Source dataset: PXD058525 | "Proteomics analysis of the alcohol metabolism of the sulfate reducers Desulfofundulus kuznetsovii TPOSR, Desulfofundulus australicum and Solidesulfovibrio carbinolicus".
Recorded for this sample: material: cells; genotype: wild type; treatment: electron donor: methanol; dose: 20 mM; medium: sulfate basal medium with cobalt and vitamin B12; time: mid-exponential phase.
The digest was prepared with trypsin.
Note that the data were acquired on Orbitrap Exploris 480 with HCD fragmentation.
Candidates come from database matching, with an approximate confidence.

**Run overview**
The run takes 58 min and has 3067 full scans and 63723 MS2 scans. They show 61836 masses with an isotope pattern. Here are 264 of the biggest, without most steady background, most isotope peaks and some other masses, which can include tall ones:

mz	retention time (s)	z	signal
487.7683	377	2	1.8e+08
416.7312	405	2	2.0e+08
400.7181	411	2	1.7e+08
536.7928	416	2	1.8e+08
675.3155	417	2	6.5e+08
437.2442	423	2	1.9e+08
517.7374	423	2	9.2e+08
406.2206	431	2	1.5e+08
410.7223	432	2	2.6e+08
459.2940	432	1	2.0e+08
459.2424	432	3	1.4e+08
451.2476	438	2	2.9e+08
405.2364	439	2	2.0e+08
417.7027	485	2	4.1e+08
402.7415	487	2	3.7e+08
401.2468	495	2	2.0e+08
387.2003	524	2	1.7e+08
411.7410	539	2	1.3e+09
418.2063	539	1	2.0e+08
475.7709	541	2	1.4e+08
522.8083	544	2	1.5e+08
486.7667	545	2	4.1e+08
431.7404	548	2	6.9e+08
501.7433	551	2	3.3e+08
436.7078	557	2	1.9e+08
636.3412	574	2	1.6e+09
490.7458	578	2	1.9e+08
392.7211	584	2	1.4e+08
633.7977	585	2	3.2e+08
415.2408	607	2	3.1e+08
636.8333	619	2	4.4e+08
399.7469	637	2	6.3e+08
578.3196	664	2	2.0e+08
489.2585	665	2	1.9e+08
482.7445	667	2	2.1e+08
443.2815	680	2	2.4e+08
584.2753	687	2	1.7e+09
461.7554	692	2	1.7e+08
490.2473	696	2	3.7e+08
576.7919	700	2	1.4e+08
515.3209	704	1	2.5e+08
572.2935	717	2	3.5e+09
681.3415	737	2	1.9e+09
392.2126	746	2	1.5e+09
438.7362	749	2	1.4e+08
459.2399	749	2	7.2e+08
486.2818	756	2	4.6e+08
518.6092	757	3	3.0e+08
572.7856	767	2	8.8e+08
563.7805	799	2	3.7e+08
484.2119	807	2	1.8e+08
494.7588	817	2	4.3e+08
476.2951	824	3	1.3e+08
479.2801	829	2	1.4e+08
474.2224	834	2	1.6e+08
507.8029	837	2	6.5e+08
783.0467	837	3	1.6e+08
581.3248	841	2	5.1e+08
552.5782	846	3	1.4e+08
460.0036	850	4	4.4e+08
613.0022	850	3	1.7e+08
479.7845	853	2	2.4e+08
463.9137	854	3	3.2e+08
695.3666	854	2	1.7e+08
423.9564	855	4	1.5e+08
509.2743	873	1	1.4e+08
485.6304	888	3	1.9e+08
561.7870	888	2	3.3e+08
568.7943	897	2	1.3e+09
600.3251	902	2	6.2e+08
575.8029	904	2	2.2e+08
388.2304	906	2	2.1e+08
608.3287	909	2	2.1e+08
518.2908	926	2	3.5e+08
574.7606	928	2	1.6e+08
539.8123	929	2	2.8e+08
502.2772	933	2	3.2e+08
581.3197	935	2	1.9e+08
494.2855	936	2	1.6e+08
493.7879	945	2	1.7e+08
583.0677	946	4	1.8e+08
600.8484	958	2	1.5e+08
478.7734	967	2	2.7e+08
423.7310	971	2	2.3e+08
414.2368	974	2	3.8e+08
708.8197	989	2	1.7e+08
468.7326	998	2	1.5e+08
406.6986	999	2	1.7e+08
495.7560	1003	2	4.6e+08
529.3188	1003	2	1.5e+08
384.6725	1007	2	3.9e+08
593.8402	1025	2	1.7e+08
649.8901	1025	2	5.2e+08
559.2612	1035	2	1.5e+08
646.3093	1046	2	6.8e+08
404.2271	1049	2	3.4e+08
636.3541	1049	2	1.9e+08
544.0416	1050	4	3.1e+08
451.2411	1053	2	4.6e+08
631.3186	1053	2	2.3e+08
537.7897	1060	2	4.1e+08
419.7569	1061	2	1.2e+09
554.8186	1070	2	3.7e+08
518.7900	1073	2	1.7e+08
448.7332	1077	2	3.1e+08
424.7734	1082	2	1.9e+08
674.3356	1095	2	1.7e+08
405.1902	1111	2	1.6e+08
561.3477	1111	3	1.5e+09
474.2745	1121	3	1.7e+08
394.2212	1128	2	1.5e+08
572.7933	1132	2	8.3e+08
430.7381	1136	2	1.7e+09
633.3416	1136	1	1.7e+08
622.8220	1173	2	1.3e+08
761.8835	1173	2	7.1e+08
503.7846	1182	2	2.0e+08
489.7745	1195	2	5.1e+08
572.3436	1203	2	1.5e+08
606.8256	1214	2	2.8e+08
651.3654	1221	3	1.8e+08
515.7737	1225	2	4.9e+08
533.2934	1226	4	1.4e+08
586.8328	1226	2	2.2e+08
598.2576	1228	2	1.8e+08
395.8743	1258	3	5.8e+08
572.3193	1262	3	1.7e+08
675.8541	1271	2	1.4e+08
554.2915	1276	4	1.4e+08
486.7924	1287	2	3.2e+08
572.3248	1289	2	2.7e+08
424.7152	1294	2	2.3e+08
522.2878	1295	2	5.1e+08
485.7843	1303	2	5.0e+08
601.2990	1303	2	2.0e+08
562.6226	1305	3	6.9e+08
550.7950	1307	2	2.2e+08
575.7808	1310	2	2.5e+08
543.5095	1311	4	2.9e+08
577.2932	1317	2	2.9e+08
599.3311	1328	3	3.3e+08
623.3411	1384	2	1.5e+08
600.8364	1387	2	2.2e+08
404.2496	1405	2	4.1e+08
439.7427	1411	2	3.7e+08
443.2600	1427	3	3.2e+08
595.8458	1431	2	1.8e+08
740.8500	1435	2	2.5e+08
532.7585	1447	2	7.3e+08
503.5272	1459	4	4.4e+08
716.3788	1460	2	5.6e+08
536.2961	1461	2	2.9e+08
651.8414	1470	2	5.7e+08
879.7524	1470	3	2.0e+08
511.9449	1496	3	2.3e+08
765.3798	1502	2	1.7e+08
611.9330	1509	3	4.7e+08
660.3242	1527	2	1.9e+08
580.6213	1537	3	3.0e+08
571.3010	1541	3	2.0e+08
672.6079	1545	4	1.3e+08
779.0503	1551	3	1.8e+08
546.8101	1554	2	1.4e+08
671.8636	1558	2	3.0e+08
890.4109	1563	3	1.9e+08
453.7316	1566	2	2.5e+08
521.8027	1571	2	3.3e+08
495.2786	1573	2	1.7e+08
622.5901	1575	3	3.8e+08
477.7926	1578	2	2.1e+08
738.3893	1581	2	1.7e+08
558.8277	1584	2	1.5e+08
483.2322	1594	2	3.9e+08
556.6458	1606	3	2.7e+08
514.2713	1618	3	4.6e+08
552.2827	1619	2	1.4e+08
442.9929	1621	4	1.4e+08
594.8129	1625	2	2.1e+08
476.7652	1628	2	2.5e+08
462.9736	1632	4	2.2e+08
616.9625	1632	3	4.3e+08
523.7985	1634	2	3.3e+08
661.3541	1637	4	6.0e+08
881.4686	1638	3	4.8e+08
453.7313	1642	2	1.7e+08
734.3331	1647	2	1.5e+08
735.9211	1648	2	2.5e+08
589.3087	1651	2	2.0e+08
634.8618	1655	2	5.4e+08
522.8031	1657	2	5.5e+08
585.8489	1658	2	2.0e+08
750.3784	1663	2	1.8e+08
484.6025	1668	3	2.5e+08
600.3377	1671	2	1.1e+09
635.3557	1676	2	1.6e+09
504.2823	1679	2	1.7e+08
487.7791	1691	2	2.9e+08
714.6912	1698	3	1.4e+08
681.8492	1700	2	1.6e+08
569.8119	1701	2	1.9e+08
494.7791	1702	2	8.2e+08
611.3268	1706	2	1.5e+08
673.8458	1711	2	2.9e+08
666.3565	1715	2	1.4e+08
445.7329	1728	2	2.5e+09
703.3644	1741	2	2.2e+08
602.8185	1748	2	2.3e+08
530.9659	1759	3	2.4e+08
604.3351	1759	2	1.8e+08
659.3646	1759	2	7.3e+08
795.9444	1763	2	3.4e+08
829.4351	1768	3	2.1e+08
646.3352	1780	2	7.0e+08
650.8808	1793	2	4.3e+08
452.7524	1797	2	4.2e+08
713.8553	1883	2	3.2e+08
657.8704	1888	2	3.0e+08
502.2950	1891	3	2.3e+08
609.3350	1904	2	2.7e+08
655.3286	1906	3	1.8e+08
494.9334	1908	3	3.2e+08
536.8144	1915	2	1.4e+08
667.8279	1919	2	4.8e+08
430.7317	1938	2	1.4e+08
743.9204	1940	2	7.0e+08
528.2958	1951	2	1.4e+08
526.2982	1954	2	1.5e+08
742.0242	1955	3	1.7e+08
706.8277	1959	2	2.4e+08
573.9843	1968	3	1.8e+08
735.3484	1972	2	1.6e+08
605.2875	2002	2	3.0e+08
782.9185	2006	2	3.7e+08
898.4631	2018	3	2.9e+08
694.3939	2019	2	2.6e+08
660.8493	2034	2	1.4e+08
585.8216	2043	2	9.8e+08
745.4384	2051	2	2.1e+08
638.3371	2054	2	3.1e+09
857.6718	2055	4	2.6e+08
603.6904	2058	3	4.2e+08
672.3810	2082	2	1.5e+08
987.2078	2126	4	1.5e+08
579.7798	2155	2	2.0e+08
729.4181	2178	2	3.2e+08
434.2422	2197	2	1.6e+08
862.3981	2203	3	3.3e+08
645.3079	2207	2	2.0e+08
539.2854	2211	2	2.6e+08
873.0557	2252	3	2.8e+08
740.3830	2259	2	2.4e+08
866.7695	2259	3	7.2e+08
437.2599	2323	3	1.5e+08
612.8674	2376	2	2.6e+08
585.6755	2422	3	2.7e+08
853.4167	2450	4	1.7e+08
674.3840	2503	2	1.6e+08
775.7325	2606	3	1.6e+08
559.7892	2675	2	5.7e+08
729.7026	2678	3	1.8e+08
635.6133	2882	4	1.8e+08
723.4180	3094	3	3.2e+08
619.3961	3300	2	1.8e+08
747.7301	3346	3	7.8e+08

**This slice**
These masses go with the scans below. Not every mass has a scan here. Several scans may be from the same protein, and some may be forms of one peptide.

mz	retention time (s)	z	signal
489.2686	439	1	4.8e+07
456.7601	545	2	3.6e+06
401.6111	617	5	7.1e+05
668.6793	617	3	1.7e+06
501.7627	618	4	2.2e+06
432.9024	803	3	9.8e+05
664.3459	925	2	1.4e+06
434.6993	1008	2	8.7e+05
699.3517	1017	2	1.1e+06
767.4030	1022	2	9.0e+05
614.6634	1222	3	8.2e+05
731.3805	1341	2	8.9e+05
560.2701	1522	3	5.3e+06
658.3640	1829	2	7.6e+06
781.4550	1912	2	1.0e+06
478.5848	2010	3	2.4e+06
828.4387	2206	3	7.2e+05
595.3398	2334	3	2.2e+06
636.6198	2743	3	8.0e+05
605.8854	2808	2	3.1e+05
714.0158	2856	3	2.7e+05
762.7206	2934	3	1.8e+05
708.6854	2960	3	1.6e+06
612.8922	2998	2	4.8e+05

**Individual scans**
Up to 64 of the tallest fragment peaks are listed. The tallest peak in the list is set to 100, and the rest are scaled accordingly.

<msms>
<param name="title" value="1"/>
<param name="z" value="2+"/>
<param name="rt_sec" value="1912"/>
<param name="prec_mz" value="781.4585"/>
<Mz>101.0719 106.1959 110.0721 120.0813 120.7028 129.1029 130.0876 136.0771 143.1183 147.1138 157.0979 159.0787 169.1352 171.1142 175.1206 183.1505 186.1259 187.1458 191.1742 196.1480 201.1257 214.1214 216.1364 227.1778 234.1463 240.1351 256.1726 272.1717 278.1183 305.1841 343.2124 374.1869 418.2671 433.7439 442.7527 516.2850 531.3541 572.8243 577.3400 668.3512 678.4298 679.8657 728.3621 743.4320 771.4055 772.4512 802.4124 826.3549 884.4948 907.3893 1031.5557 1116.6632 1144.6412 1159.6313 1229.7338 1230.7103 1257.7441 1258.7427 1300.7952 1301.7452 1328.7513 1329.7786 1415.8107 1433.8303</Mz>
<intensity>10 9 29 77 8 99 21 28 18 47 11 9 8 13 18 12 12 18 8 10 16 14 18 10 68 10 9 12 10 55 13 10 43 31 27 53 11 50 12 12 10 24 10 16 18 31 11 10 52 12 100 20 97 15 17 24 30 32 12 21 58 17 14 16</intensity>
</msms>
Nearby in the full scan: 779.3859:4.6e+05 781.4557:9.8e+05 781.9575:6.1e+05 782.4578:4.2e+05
Marked peaks: [(147.11, "y1"), (234.15, "y2"), (305.18, "y3"), (418.27, "y4"), (531.35, "y5"), (678.43, "y6"), (256.17, "b2"), (343.21, "b3"), (771.41, "b7"), (884.49, "b8"), (442.75, "b8^2"), (1031.56, "b9"), (516.29, "b9^2"), (1144.64, "b10"), (572.82, "b10^2"), (1257.74, "b11"), (1328.75, "b12"), (1415.81, "b13"), (129.10, "y1-H2O"), (130.09, "y1-NH3"), (216.14, "y2-H2O"), (433.74, "b8-H2O^2"), (1229.73, "a11"), (772.45, "prec-H2O^2"), (159.08, "internal-AS"), (227.18, "internal-II"), (120.08, "F immonium"), (1258.74, "b11+i")]
Putative peptide: RVSPETTLFIIASK (confidence 0.99)

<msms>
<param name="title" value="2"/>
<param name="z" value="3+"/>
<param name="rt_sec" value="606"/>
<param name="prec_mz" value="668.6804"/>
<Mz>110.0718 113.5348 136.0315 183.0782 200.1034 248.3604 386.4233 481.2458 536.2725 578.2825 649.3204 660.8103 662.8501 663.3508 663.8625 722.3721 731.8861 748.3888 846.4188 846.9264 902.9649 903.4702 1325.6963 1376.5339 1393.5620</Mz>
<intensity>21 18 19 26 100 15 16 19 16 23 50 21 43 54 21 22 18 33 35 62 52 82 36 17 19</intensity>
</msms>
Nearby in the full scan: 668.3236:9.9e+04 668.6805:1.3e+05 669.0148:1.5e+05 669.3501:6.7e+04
Marked peaks: [(578.28, "y4"), (649.32, "y5"), (748.39, "y6"), (662.85, "y12^2"), (846.42, "y15^2"), (902.96, "y16^2"), (200.10, "b2"), (722.37, "y13-H2O^2"), (183.08, "b2-NH3"), (481.25, "internal-LTEH"), (110.07, "H immonium"), (663.35, "y12^2+i"), (846.93, "y15^2+i"), (903.47, "y16^2+i")]
Putative peptide: AQLTEHPAHSALVAHHER (confidence 0.90)

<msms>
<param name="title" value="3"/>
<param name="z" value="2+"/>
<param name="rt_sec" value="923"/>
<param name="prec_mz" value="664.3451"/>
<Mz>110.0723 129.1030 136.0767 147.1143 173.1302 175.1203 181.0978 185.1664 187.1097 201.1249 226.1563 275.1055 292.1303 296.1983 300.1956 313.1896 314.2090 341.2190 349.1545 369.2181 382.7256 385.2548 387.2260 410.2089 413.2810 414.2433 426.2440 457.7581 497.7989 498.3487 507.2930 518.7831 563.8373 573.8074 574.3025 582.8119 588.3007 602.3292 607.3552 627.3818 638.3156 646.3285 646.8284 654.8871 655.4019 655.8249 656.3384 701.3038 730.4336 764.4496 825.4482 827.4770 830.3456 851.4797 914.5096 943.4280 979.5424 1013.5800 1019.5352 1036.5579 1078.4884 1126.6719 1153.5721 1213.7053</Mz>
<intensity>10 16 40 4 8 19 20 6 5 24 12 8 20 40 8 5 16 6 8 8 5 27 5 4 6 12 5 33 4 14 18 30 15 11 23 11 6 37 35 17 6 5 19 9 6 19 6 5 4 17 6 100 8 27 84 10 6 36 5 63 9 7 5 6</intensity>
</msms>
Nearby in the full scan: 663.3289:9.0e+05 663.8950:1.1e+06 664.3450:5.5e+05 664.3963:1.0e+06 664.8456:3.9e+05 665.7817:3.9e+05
Marked peaks: [(175.12, "y1"), (385.25, "y3"), (498.35, "y4"), (627.38, "y5"), (764.45, "y6"), (382.73, "y6^2"), (851.48, "y7"), (426.24, "y7^2"), (979.54, "y8"), (1036.56, "y9"), (518.78, "y9^2"), (582.81, "y10^2"), (292.13, "b2"), (349.15, "b3"), (701.30, "b6"), (830.35, "b7"), (943.43, "b8"), (1153.57, "b10"), (1019.54, "y9-NH3"), (573.81, "y10-H2O^2"), (574.30, "y10-NH3^2"), (275.11, "b2-NH3"), (655.82, "prec-NH3^2"), (110.07, "H immonium"), (136.08, "Y immonium")]
Putative peptide: YQGQSHELPIR (confidence 0.99)
Another precursor seems to contribute: ISIVSPKPQTTR (2+, m/z 663.90): b2 201.12, b3 314.21, b4 413.28, y5 602.33, y7 827.48, y8 914.51, y9 1013.58

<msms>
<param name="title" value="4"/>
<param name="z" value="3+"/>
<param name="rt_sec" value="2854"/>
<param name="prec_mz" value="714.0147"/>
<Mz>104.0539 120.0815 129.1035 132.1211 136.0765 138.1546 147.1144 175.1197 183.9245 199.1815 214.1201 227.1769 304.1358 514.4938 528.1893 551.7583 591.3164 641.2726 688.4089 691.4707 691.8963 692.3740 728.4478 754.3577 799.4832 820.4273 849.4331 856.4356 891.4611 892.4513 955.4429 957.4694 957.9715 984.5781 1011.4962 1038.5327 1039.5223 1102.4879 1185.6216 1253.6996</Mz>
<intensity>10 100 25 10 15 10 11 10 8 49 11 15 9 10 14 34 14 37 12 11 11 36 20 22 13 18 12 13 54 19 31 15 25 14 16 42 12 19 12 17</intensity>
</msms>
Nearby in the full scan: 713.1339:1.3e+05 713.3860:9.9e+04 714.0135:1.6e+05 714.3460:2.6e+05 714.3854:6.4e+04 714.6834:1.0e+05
Marked peaks: [(147.11, "y1"), (591.32, "y5"), (692.37, "y6"), (820.43, "y7"), (891.46, "y8"), (1038.53, "y9"), (528.19, "b4"), (641.27, "b5"), (754.36, "b6"), (955.44, "b8"), (1102.49, "b9"), (551.76, "b9^2"), (129.10, "y1-H2O"), (199.18, "internal-LL-CO"), (227.18, "internal-LL"), (104.05, "M immonium"), (120.08, "F immonium")]
Putative peptide: HQDM(+15.99)LLSNFFAQTEALMK (confidence 0.99)

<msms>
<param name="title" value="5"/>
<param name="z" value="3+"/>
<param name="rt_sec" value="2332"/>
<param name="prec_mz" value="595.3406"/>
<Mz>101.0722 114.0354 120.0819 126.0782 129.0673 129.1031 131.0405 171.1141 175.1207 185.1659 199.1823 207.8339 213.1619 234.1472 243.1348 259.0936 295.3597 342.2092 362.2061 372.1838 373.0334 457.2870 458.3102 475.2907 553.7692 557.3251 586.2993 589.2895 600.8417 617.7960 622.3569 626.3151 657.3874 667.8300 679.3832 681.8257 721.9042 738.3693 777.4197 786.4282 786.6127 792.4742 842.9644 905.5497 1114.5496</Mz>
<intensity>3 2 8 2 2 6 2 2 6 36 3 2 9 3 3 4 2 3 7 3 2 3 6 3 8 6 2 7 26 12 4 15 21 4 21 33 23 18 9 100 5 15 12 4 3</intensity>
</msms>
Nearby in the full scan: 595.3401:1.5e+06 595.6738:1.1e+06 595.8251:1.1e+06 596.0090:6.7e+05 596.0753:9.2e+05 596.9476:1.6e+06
Marked peaks: [(175.12, "y1"), (458.31, "y4"), (457.29, "y8^2"), (557.33, "y10^2"), (600.84, "y11^2"), (657.39, "y12^2"), (721.90, "y13^2"), (786.43, "y14^2"), (842.96, "y15^2"), (213.16, "b2"), (342.21, "b3"), (777.42, "y14-H2O^2"), (185.17, "a2"), (171.11, "internal-VA"), (243.13, "internal-IE"), (259.09, "internal-EE")]
Putative peptide: VIEELSAEAIRDLVAR (confidence 0.99)
Another precursor seems to contribute: KQADGAPHTAEAGQLILGFLGASK (4+, m/z 595.83): y2 234.15, y4 362.21, y5 475.29, y6 622.36, y7 679.38, y9 905.55

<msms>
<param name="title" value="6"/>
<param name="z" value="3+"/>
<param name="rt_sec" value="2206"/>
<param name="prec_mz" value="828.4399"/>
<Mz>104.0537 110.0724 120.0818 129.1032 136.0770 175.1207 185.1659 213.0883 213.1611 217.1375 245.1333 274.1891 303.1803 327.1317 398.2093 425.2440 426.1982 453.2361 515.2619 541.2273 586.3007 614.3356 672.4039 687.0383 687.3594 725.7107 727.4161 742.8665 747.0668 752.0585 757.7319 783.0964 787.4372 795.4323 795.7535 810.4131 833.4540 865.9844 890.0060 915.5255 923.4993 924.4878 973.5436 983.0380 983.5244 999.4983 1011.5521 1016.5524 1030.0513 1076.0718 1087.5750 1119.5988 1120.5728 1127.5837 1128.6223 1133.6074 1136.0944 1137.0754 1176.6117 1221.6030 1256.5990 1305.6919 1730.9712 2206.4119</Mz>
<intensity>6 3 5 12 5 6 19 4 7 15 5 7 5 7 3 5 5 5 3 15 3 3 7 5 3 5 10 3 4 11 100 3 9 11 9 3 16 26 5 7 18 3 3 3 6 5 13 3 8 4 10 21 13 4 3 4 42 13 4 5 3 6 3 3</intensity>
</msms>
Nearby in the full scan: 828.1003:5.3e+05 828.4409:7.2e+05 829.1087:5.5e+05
Marked peaks: none made
Putative peptide: not identified

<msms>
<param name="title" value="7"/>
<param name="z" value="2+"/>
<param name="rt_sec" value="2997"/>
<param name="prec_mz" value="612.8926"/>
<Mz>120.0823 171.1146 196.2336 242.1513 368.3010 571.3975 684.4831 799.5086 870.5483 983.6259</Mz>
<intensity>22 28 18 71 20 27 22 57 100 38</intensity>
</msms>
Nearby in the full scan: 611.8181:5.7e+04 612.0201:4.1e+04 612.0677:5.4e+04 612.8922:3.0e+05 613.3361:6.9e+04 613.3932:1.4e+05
Marked peaks: [(571.40, "y5"), (684.48, "y6"), (799.51, "y7"), (870.55, "y8"), (983.63, "y9"), (171.11, "b2"), (242.15, "b3")]
Putative peptide: IGALADILAIVR (confidence 0.99)

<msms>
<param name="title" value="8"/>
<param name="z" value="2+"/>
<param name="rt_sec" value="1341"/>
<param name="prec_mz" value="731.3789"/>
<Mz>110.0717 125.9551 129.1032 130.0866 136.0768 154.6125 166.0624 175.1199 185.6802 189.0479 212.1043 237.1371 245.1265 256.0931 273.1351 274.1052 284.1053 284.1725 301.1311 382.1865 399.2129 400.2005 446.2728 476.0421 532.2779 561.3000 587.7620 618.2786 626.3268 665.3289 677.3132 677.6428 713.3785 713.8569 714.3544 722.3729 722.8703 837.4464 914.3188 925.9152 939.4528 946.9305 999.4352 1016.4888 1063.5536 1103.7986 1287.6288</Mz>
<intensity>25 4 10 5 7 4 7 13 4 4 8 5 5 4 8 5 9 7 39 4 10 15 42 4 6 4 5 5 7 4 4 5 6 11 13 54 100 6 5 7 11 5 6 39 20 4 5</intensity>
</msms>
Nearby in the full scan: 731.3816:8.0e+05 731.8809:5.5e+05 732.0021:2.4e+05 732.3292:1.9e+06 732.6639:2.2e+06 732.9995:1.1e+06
Marked peaks: [(175.12, "y1"), (446.27, "y4"), (561.30, "y5"), (837.45, "y7"), (1063.55, "y9"), (532.28, "y9^2"), (399.21, "b3"), (1016.49, "b8"), (1287.63, "b11"), (245.13, "y2-NH3"), (382.19, "b3-NH3"), (999.44, "b8-NH3"), (722.37, "prec-H2O^2"), (722.87, "prec-NH3^2"), (618.28, "internal-PELYD"), (136.08, "Y immonium")]
Putative peptide: QNRPELYDLASR (confidence 0.90)

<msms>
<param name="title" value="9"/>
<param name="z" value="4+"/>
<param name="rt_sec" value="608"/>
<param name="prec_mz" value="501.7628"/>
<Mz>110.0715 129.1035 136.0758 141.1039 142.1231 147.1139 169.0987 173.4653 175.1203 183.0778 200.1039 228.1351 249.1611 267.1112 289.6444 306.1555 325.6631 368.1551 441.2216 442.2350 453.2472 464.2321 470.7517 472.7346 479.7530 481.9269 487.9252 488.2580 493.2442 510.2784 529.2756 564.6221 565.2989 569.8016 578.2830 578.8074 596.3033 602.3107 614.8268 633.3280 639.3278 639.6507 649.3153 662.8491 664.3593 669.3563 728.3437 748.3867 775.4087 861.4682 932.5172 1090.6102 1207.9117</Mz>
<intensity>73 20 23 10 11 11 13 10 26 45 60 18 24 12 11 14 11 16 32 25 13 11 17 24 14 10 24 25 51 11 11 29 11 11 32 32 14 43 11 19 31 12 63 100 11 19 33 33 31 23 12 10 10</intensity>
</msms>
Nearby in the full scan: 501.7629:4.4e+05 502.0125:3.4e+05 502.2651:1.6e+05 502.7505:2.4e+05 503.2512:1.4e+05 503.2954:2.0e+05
Same neutral mass as scan 2, in a different charge state and at about the same time. The peaks in common include scan 2's b2, y4, y5, y6 and y12^2.
Marked peaks: [(175.12, "y1"), (441.22, "y3"), (578.28, "y4"), (289.64, "y4^2"), (649.32, "y5"), (748.39, "y6"), (861.47, "y7"), (932.52, "y8"), (510.28, "y9^2"), (578.81, "y10^2"), (662.85, "y12^2"), (442.24, "y12^3"), (487.93, "y13^3"), (564.62, "y15^3"), (602.31, "y16^3"), (200.10, "b2"), (493.24, "b9^2"), (569.80, "y10-H2O^2"), (183.08, "b2-NH3"), (669.36, "b13-H2O^2"), (141.10, "internal-PA-CO"), (169.10, "internal-PA"), (267.11, "internal-EH"), (306.16, "internal-HPA"), (368.16, "internal-TEH"), (110.07, "H immonium"), (488.26, "y13^3+i")]
Putative peptide: AQLTEHPAHSALVAHHER (confidence 0.99)

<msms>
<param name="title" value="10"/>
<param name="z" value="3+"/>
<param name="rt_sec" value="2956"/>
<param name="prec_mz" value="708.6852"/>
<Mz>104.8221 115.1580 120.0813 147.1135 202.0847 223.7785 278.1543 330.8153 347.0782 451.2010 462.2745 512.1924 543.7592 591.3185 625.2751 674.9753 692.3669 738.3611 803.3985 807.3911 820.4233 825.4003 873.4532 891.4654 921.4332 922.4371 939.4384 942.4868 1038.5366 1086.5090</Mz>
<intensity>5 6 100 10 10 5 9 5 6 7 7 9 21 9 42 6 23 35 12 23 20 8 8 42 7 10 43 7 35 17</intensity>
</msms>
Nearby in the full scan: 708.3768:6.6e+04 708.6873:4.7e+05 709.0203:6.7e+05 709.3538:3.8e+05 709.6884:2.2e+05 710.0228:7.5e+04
Against scan 4, this peptide measures about 15.99 Da lighter. The peaks in common include scan 4's y1, y5, y6, y7, y8 and y9. Shifted by that mass: scan 4's b4 to 512.19, b5 to 625.28, b6 to 738.36, b8 to 939.44, b9 to 1086.51.
Marked peaks: [(147.11, "y1"), (278.15, "y2"), (462.27, "y4"), (591.32, "y5"), (692.37, "y6"), (820.42, "y7"), (891.47, "y8"), (1038.54, "y9"), (512.19, "b4"), (625.28, "b5"), (738.36, "b6"), (825.40, "b7"), (939.44, "b8"), (1086.51, "b9"), (543.76, "b9^2"), (803.40, "y7-NH3"), (873.45, "y8-H2O"), (807.39, "b7-H2O"), (921.43, "b8-H2O"), (202.08, "internal-SN"), (120.08, "F immonium")]
Putative peptide: HQDMLLSNFFAQTEALMK (confidence 0.99)

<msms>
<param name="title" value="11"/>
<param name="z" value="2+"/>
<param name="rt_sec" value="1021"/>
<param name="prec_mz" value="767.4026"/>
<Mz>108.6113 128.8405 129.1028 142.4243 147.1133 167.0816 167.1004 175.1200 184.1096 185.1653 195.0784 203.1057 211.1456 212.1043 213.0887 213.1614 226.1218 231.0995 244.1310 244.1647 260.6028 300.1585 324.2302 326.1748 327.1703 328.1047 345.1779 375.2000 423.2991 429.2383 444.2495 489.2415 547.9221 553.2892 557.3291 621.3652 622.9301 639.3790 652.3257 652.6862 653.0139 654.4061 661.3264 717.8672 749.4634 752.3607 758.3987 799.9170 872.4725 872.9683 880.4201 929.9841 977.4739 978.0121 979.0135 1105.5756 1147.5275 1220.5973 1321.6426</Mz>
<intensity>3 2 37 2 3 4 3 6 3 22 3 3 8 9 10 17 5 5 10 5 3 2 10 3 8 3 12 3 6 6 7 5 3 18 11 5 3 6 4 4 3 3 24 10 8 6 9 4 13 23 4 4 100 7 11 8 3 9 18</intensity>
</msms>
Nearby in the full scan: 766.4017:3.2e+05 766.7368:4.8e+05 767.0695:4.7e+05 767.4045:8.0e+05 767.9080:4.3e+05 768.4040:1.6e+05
Marked peaks: [(175.12, "y1"), (375.20, "y3"), (752.36, "y6"), (880.42, "y7"), (977.47, "y8"), (489.24, "y8^2"), (1105.58, "y9"), (553.29, "y9^2"), (1220.60, "y10"), (1321.64, "y11"), (661.33, "y11^2"), (717.87, "y12^2"), (213.16, "b2"), (429.24, "b4"), (557.33, "b5"), (652.33, "y11-H2O^2"), (185.17, "a2"), (758.40, "prec-H2O^2"), (203.11, "internal-TE-CO"), (213.09, "internal-TE-H2O"), (226.12, "internal-PQ"), (231.10, "internal-TE"), (244.13, "internal-DK"), (327.17, "internal-TDK-H2O"), (345.18, "internal-TDK")]
Putative peptide: VITDKPQFTEAER (confidence 0.99)

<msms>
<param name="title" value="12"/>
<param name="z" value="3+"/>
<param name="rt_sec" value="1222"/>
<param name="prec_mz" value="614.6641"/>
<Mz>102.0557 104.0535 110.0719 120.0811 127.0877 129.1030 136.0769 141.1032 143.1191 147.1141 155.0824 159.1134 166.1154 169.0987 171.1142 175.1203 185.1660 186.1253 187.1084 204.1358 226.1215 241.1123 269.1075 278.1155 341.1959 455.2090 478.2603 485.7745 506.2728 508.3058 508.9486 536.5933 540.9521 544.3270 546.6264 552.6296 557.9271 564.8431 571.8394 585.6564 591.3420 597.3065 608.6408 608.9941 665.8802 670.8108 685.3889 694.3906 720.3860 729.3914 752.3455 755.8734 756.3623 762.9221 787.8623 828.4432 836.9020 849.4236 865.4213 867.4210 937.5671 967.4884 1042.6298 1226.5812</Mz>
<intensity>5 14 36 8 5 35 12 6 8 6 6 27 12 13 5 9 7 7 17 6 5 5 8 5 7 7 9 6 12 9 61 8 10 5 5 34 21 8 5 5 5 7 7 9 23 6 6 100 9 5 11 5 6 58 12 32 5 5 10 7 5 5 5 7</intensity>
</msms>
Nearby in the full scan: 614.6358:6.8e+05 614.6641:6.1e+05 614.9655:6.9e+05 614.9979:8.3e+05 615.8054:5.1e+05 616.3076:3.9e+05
Marked peaks: [(175.12, "y1"), (166.12, "y2^2"), (571.84, "y10^2"), (665.88, "y12^2"), (694.39, "y13^2"), (762.92, "y14^2"), (508.95, "y14^3"), (828.44, "y15^2"), (552.63, "y15^3"), (585.66, "y16^3"), (187.11, "b2"), (455.21, "b4"), (685.39, "y13-H2O^2"), (169.10, "b2-H2O"), (159.11, "a2"), (608.99, "prec-NH3^3"), (241.11, "internal-MH-CO"), (269.11, "internal-MH"), (102.06, "E immonium"), (104.05, "M immonium"), (110.07, "H immonium")]
Putative peptide: SVMHGSTVATNALLERR (confidence 0.90)
Another precursor seems to contribute: LGPAYNMEVM(+15.99)EIHHGK (3+, m/z 614.63): y1 147.11, b2 171.11, y2 204.14, y3 341.20, y5 591.34, y6 720.39, y7 867.42, y10 1226.58

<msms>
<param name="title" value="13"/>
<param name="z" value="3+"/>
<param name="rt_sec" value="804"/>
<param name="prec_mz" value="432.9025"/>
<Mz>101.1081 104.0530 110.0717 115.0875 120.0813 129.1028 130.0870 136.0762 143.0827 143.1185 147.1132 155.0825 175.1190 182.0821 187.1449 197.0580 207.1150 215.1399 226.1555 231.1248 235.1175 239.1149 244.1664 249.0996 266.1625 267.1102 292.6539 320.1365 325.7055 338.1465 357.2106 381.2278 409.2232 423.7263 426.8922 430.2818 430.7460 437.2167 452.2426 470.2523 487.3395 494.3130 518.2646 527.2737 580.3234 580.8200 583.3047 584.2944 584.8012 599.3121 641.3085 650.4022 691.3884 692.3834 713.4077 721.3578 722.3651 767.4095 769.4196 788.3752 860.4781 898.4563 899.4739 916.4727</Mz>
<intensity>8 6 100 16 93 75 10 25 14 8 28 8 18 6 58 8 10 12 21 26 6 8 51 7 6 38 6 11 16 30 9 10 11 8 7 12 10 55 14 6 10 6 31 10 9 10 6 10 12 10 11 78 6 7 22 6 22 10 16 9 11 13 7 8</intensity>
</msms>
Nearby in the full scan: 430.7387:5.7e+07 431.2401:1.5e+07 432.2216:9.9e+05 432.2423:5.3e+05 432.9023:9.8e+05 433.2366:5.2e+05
Marked peaks: [(147.11, "y1"), (244.17, "y2"), (381.23, "y3"), (713.41, "y6"), (357.21, "y6^2"), (860.48, "y7"), (430.75, "y7^2"), (580.32, "y10^2"), (267.11, "b2"), (338.15, "b3"), (437.22, "b4"), (584.29, "b5"), (641.31, "b6"), (788.38, "b7"), (916.47, "b8"), (527.27, "b9^2"), (129.10, "y1-H2O"), (130.09, "y1-NH3"), (226.16, "y2-H2O"), (249.10, "b2-H2O"), (320.14, "b3-H2O"), (898.46, "b8-H2O"), (518.26, "b9-H2O^2"), (239.11, "a2"), (409.22, "a4"), (426.89, "prec-H2O^3"), (266.16, "internal-KH"), (470.25, "internal-GFKH"), (101.11, "K immonium"), (110.07, "H immonium"), (120.08, "F immonium"), (580.82, "y10^2+i")]
Putative peptide: HEAVFGFKHPK (confidence 0.99)

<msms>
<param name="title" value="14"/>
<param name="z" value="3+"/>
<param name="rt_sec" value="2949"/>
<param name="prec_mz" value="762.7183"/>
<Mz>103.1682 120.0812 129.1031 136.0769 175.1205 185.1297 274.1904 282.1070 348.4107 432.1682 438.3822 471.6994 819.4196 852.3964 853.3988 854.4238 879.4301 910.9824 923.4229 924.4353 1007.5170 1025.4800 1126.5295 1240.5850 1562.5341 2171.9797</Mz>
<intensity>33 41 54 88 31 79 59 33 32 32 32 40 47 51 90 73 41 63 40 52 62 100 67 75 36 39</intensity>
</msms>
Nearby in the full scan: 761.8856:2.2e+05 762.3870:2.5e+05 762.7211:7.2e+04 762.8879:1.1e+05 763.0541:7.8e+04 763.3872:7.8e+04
Marked peaks: none made
Putative peptide: no confident match

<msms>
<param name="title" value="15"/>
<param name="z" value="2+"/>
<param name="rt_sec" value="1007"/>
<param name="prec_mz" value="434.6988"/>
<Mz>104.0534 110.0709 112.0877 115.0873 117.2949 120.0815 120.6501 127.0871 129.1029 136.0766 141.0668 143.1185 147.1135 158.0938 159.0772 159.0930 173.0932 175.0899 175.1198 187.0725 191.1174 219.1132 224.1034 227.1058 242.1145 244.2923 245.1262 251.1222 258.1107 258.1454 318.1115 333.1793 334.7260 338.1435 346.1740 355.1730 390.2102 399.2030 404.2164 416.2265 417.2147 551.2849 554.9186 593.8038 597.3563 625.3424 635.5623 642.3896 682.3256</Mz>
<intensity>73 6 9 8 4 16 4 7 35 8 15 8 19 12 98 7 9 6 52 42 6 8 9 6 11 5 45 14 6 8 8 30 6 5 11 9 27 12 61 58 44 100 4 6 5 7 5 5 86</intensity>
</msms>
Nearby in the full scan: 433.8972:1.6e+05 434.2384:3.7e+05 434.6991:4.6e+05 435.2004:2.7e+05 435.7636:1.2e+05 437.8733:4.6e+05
Marked peaks: [(147.11, "y1"), (333.18, "y3"), (404.22, "y4"), (551.28, "y5"), (682.33, "y6"), (187.07, "b2"), (318.11, "b3"), (129.10, "y1-H2O"), (258.15, "y2-H2O"), (159.08, "a2"), (191.12, "internal-FA-CO"), (219.11, "internal-FA"), (258.11, "internal-AGE"), (104.05, "M immonium"), (120.08, "F immonium")]
Putative peptide: DAMFAGEK (confidence 0.98)

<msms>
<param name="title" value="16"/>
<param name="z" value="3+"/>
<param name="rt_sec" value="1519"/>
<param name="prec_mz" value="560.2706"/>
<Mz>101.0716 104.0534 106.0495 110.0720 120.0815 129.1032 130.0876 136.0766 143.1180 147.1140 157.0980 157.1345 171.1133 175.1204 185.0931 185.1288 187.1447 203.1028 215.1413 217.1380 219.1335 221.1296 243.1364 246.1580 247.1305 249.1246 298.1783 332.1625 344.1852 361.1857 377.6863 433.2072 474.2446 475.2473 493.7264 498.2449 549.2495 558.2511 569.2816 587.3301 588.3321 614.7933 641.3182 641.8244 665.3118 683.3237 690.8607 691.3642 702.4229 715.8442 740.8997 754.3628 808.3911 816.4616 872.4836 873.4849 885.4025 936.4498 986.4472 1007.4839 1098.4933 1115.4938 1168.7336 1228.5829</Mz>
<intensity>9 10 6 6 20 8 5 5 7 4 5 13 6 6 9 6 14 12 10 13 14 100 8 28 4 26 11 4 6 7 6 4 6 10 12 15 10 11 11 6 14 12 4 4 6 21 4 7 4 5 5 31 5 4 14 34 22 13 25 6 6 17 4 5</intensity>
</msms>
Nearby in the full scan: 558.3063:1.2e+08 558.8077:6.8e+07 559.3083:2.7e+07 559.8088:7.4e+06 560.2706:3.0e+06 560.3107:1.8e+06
Marked peaks: [(175.12, "y1"), (246.16, "y2"), (361.19, "y3"), (498.24, "y4"), (569.28, "y5"), (683.32, "y6"), (754.36, "y7"), (377.69, "y7^2"), (885.40, "y8"), (986.45, "y9"), (493.73, "y9^2"), (1115.49, "y10"), (558.25, "y10^2"), (1228.58, "y11"), (614.79, "y11^2"), (665.31, "y12^2"), (715.84, "y13^2"), (249.12, "b2"), (549.25, "y10-H2O^2"), (332.16, "b3-H2O"), (433.21, "b4-H2O"), (221.13, "a2"), (185.09, "internal-TT-H2O"), (187.14, "internal-TL-CO"), (203.10, "internal-TT"), (215.14, "internal-TL"), (243.14, "internal-LE"), (344.19, "internal-TLE"), (104.05, "M immonium"), (110.07, "H immonium"), (120.08, "F immonium")]
Putative peptide: TFTTLETMANAHDAR (confidence 0.99)

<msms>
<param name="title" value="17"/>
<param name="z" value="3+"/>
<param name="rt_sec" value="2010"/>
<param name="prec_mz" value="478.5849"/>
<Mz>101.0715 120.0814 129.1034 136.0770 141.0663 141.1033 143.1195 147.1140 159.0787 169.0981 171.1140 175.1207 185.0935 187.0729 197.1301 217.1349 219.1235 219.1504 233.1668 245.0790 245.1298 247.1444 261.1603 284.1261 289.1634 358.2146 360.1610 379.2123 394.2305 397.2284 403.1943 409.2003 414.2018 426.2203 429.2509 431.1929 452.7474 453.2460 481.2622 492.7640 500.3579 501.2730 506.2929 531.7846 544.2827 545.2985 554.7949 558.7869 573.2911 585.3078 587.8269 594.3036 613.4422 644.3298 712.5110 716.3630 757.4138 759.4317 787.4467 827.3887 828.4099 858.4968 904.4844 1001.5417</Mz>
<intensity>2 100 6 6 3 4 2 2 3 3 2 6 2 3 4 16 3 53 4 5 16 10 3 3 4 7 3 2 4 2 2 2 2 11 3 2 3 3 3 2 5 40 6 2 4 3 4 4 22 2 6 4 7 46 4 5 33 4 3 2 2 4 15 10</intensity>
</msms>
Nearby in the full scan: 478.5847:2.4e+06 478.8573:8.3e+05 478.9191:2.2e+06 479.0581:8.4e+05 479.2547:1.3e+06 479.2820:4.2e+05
Marked peaks: [(175.12, "y1"), (289.16, "y2"), (426.22, "y3"), (573.29, "y4"), (644.33, "y5"), (757.41, "y6"), (379.21, "y6^2"), (904.48, "y7"), (452.75, "y7^2"), (1001.54, "y8"), (501.27, "y8^2"), (558.79, "y9^2"), (594.30, "y10^2"), (247.14, "b2"), (409.20, "y3-NH3"), (492.76, "y8-NH3^2"), (585.31, "y10-H2O^2"), (219.15, "a2"), (143.12, "internal-VA-CO"), (159.08, "internal-AD-CO"), (171.11, "internal-VA"), (187.07, "internal-AD"), (217.13, "internal-PF-CO"), (233.17, "internal-FL-CO"), (245.13, "internal-PF"), (261.16, "internal-FL"), (284.13, "internal-ADP"), (358.21, "internal-PFL"), (429.25, "internal-PFLA"), (431.19, "internal-ADPF"), (120.08, "F immonium"), (453.25, "y7^2+i")]
Putative peptide: FVADPFLAFHNR (confidence 0.99)

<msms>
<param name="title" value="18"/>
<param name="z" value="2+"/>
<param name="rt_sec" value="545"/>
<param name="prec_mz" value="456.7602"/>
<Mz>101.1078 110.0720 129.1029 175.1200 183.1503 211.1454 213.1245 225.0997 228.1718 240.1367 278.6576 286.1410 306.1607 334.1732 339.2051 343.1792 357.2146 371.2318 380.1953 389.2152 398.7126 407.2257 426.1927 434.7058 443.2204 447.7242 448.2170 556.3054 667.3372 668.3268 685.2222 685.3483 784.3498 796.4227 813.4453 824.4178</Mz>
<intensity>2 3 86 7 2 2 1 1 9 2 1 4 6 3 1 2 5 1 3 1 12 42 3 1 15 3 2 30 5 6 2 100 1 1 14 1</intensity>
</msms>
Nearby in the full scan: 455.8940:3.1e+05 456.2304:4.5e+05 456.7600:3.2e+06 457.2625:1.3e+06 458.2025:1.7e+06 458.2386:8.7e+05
Marked peaks: [(175.12, "y1"), (306.16, "y2"), (443.22, "y3"), (556.31, "y4"), (278.66, "y4^2"), (685.35, "y5"), (343.18, "y5^2"), (813.45, "y6"), (407.23, "y6^2"), (228.17, "b2"), (357.21, "b3"), (426.19, "y3-NH3"), (667.34, "y5-H2O"), (668.33, "y5-NH3"), (334.17, "y5-H2O^2"), (796.42, "y6-NH3"), (398.71, "y6-NH3^2"), (211.15, "b2-NH3"), (339.21, "b3-H2O"), (371.23, "internal-KEL"), (380.20, "internal-ELH"), (101.11, "K immonium"), (110.07, "H immonium")]
Putative peptide: VKELHMR (confidence 0.99)

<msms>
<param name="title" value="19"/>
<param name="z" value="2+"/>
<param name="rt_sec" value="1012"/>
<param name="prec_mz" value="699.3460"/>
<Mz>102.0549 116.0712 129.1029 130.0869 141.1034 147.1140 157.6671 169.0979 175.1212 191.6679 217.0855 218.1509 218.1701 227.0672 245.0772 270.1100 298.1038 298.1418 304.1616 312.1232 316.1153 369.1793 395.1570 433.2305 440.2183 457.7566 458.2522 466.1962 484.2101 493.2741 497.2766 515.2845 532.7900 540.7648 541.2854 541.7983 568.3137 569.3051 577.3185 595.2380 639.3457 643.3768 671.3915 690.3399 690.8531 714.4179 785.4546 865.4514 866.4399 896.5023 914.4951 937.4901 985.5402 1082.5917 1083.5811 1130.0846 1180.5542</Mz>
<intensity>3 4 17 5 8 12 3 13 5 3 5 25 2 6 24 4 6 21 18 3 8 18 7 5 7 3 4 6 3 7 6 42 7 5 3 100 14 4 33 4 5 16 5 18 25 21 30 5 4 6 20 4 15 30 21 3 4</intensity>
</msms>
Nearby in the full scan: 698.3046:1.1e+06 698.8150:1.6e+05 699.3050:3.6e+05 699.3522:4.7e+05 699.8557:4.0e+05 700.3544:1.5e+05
Marked peaks: none made
Putative peptide: no confident match

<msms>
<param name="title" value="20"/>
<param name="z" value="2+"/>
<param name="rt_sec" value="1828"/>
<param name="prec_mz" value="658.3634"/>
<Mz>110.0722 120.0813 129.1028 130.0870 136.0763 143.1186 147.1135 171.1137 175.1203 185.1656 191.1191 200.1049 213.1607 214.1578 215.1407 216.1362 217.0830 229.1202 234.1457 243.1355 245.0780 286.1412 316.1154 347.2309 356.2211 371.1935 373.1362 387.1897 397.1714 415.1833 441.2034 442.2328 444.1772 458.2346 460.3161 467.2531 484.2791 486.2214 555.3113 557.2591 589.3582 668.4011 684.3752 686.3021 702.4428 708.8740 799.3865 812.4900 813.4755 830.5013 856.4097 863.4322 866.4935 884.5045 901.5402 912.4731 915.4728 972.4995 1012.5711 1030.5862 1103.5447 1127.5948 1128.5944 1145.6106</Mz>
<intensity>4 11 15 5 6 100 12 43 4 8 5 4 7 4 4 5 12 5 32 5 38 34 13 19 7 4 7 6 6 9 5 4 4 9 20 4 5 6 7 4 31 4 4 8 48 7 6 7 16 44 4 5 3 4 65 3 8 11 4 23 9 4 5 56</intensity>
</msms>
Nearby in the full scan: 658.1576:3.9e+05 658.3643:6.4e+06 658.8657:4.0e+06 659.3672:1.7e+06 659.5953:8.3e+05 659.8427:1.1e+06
Marked peaks: [(147.11, "y1"), (234.15, "y2"), (347.23, "y3"), (460.32, "y4"), (589.36, "y5"), (702.44, "y6"), (830.50, "y7"), (901.54, "y8"), (1030.59, "y9"), (1145.61, "y10"), (171.11, "b2"), (286.14, "b3"), (415.18, "b4"), (486.22, "b5"), (856.41, "b8"), (129.10, "y1-H2O"), (130.09, "y1-NH3"), (216.14, "y2-H2O"), (812.49, "y7-H2O"), (813.48, "y7-NH3"), (1012.57, "y9-H2O"), (1127.59, "y10-H2O"), (1128.59, "y10-NH3"), (397.17, "b4-H2O"), (143.12, "a2"), (387.19, "a4"), (200.10, "internal-AQ"), (215.14, "internal-LE-CO"), (217.08, "internal-DE-CO"), (229.12, "internal-LD"), (243.14, "internal-LE"), (245.08, "internal-DE"), (316.12, "internal-DEA"), (356.22, "internal-LEL"), (371.19, "internal-QLE"), (442.23, "internal-EAQL"), (444.18, "internal-DEAQ"), (484.28, "internal-QLEL")]
Putative peptide: GLDEAQLELLSK (confidence 0.99)

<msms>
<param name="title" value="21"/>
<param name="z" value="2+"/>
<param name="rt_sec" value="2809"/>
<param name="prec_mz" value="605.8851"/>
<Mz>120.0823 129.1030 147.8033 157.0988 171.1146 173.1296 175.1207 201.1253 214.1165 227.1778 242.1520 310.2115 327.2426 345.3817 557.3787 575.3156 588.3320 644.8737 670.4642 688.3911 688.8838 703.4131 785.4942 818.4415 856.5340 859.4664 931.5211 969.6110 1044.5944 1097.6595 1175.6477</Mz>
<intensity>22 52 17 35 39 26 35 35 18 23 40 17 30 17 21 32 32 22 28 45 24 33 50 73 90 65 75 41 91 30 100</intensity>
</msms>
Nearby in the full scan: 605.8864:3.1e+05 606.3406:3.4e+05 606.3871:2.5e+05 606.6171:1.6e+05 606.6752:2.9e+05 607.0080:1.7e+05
Marked peaks: [(175.12, "y1"), (557.38, "y5"), (670.46, "y6"), (785.49, "y7"), (856.53, "y8"), (969.61, "y9"), (1097.66, "y11"), (171.11, "b2"), (242.15, "b3")]
Putative peptide: IGALADILAVVR (confidence 0.99)
Another precursor seems to contribute: VGGDISIMLLDKASLER (3+, m/z 606.34): b2 157.10, y5 575.32, y6 703.41, y7 818.44, y10 1175.65

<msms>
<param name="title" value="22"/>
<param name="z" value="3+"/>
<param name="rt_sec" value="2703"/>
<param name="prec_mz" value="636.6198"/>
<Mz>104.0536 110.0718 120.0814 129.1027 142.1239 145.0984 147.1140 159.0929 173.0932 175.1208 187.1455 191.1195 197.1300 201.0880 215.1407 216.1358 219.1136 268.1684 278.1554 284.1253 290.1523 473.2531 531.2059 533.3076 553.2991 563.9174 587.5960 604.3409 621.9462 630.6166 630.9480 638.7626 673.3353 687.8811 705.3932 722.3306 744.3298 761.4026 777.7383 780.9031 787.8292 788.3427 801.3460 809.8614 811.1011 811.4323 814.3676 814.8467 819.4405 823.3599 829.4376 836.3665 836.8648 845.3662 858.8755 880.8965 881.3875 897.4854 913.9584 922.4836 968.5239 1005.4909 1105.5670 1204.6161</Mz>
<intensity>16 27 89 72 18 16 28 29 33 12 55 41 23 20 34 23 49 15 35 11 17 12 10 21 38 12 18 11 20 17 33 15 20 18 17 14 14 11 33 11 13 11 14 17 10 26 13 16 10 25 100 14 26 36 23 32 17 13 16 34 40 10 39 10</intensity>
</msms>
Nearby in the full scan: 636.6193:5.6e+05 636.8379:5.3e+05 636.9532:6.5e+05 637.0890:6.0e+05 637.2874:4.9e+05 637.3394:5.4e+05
Marked peaks: none made
Putative peptide: no peptide assigned

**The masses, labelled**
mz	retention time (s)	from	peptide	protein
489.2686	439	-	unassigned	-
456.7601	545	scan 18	VKELHMR	pgi
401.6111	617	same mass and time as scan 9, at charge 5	AQLTEHPAHSALVAHHER	pgi
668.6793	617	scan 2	AQLTEHPAHSALVAHHER	pgi
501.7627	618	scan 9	AQLTEHPAHSALVAHHER	pgi
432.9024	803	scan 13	HEAVFGFKHPK	5-oxoprolinase (A0A4P6HN79)
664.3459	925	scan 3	YQGQSHELPIR	5-oxoprolinase (A0A4P6HN79)
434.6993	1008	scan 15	DAMFAGEK	pgi
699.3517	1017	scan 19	unassigned	-
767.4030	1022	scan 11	VITDKPQFTEAER	5-oxoprolinase (A0A4P6HN79)
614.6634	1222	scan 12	SVMHGSTVATNALLERR	5-oxoprolinase (A0A4P6HN79)
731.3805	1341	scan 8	QNRPELYDLASR	5-oxoprolinase (A0A4P6HN79)
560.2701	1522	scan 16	TFTTLETMANAHDAR	pgi
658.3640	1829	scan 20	GLDEAQLELLSK	pgi
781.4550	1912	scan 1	RVSPETTLFIIASK	pgi
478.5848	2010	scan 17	FVADPFLAFHNR	5-oxoprolinase (A0A4P6HN79)
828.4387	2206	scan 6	unassigned	-
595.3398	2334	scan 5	VIEELSAEAIRDLVAR	5-oxoprolinase (A0A4P6HN79)
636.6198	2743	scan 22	unassigned	-
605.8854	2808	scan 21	IGALADILAVVR	Acetoin utilization protein AcuB (A0A1M6KF41)
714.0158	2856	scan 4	HQDM(+15.99)LLSNFFAQTEALMK	pgi
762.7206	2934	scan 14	unassigned	-
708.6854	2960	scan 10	HQDMLLSNFFAQTEALMK	pgi
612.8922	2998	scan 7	IGALADILAIVR	a variant or close relative of Acetoin utilization protein AcuB (A0A1M6KF41)

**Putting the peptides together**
- Scans 1, 2, 4, 9, 10, 15, 16, 18 and 20: 7 peptides of Glucose-6-phosphate isomerase (pgi, A0A4P6HNT4, Solidesulfovibrio carbinolicus). These scans cover residues 2-26, 77-84, 193-221, 414-431 and 446-457 of its 549 residues.
- Scans 3, 5, 8, 11, 12, 13 and 17: 7 peptides of 5-oxoprolinase (C3Y92_12945, A0A4P6HN79, Solidesulfovibrio carbinolicus). These scans cover residues 52-68, 89-100, 124-139, 523-556 and 570-582 of its 662 residues.
- Scans 7 and 21: 2 peptides of Acetoin utilization protein AcuB (SAMN02745219_02864, A0A1M6KF41, Desulfofundulus thermosubterraneus) or of its close relatives.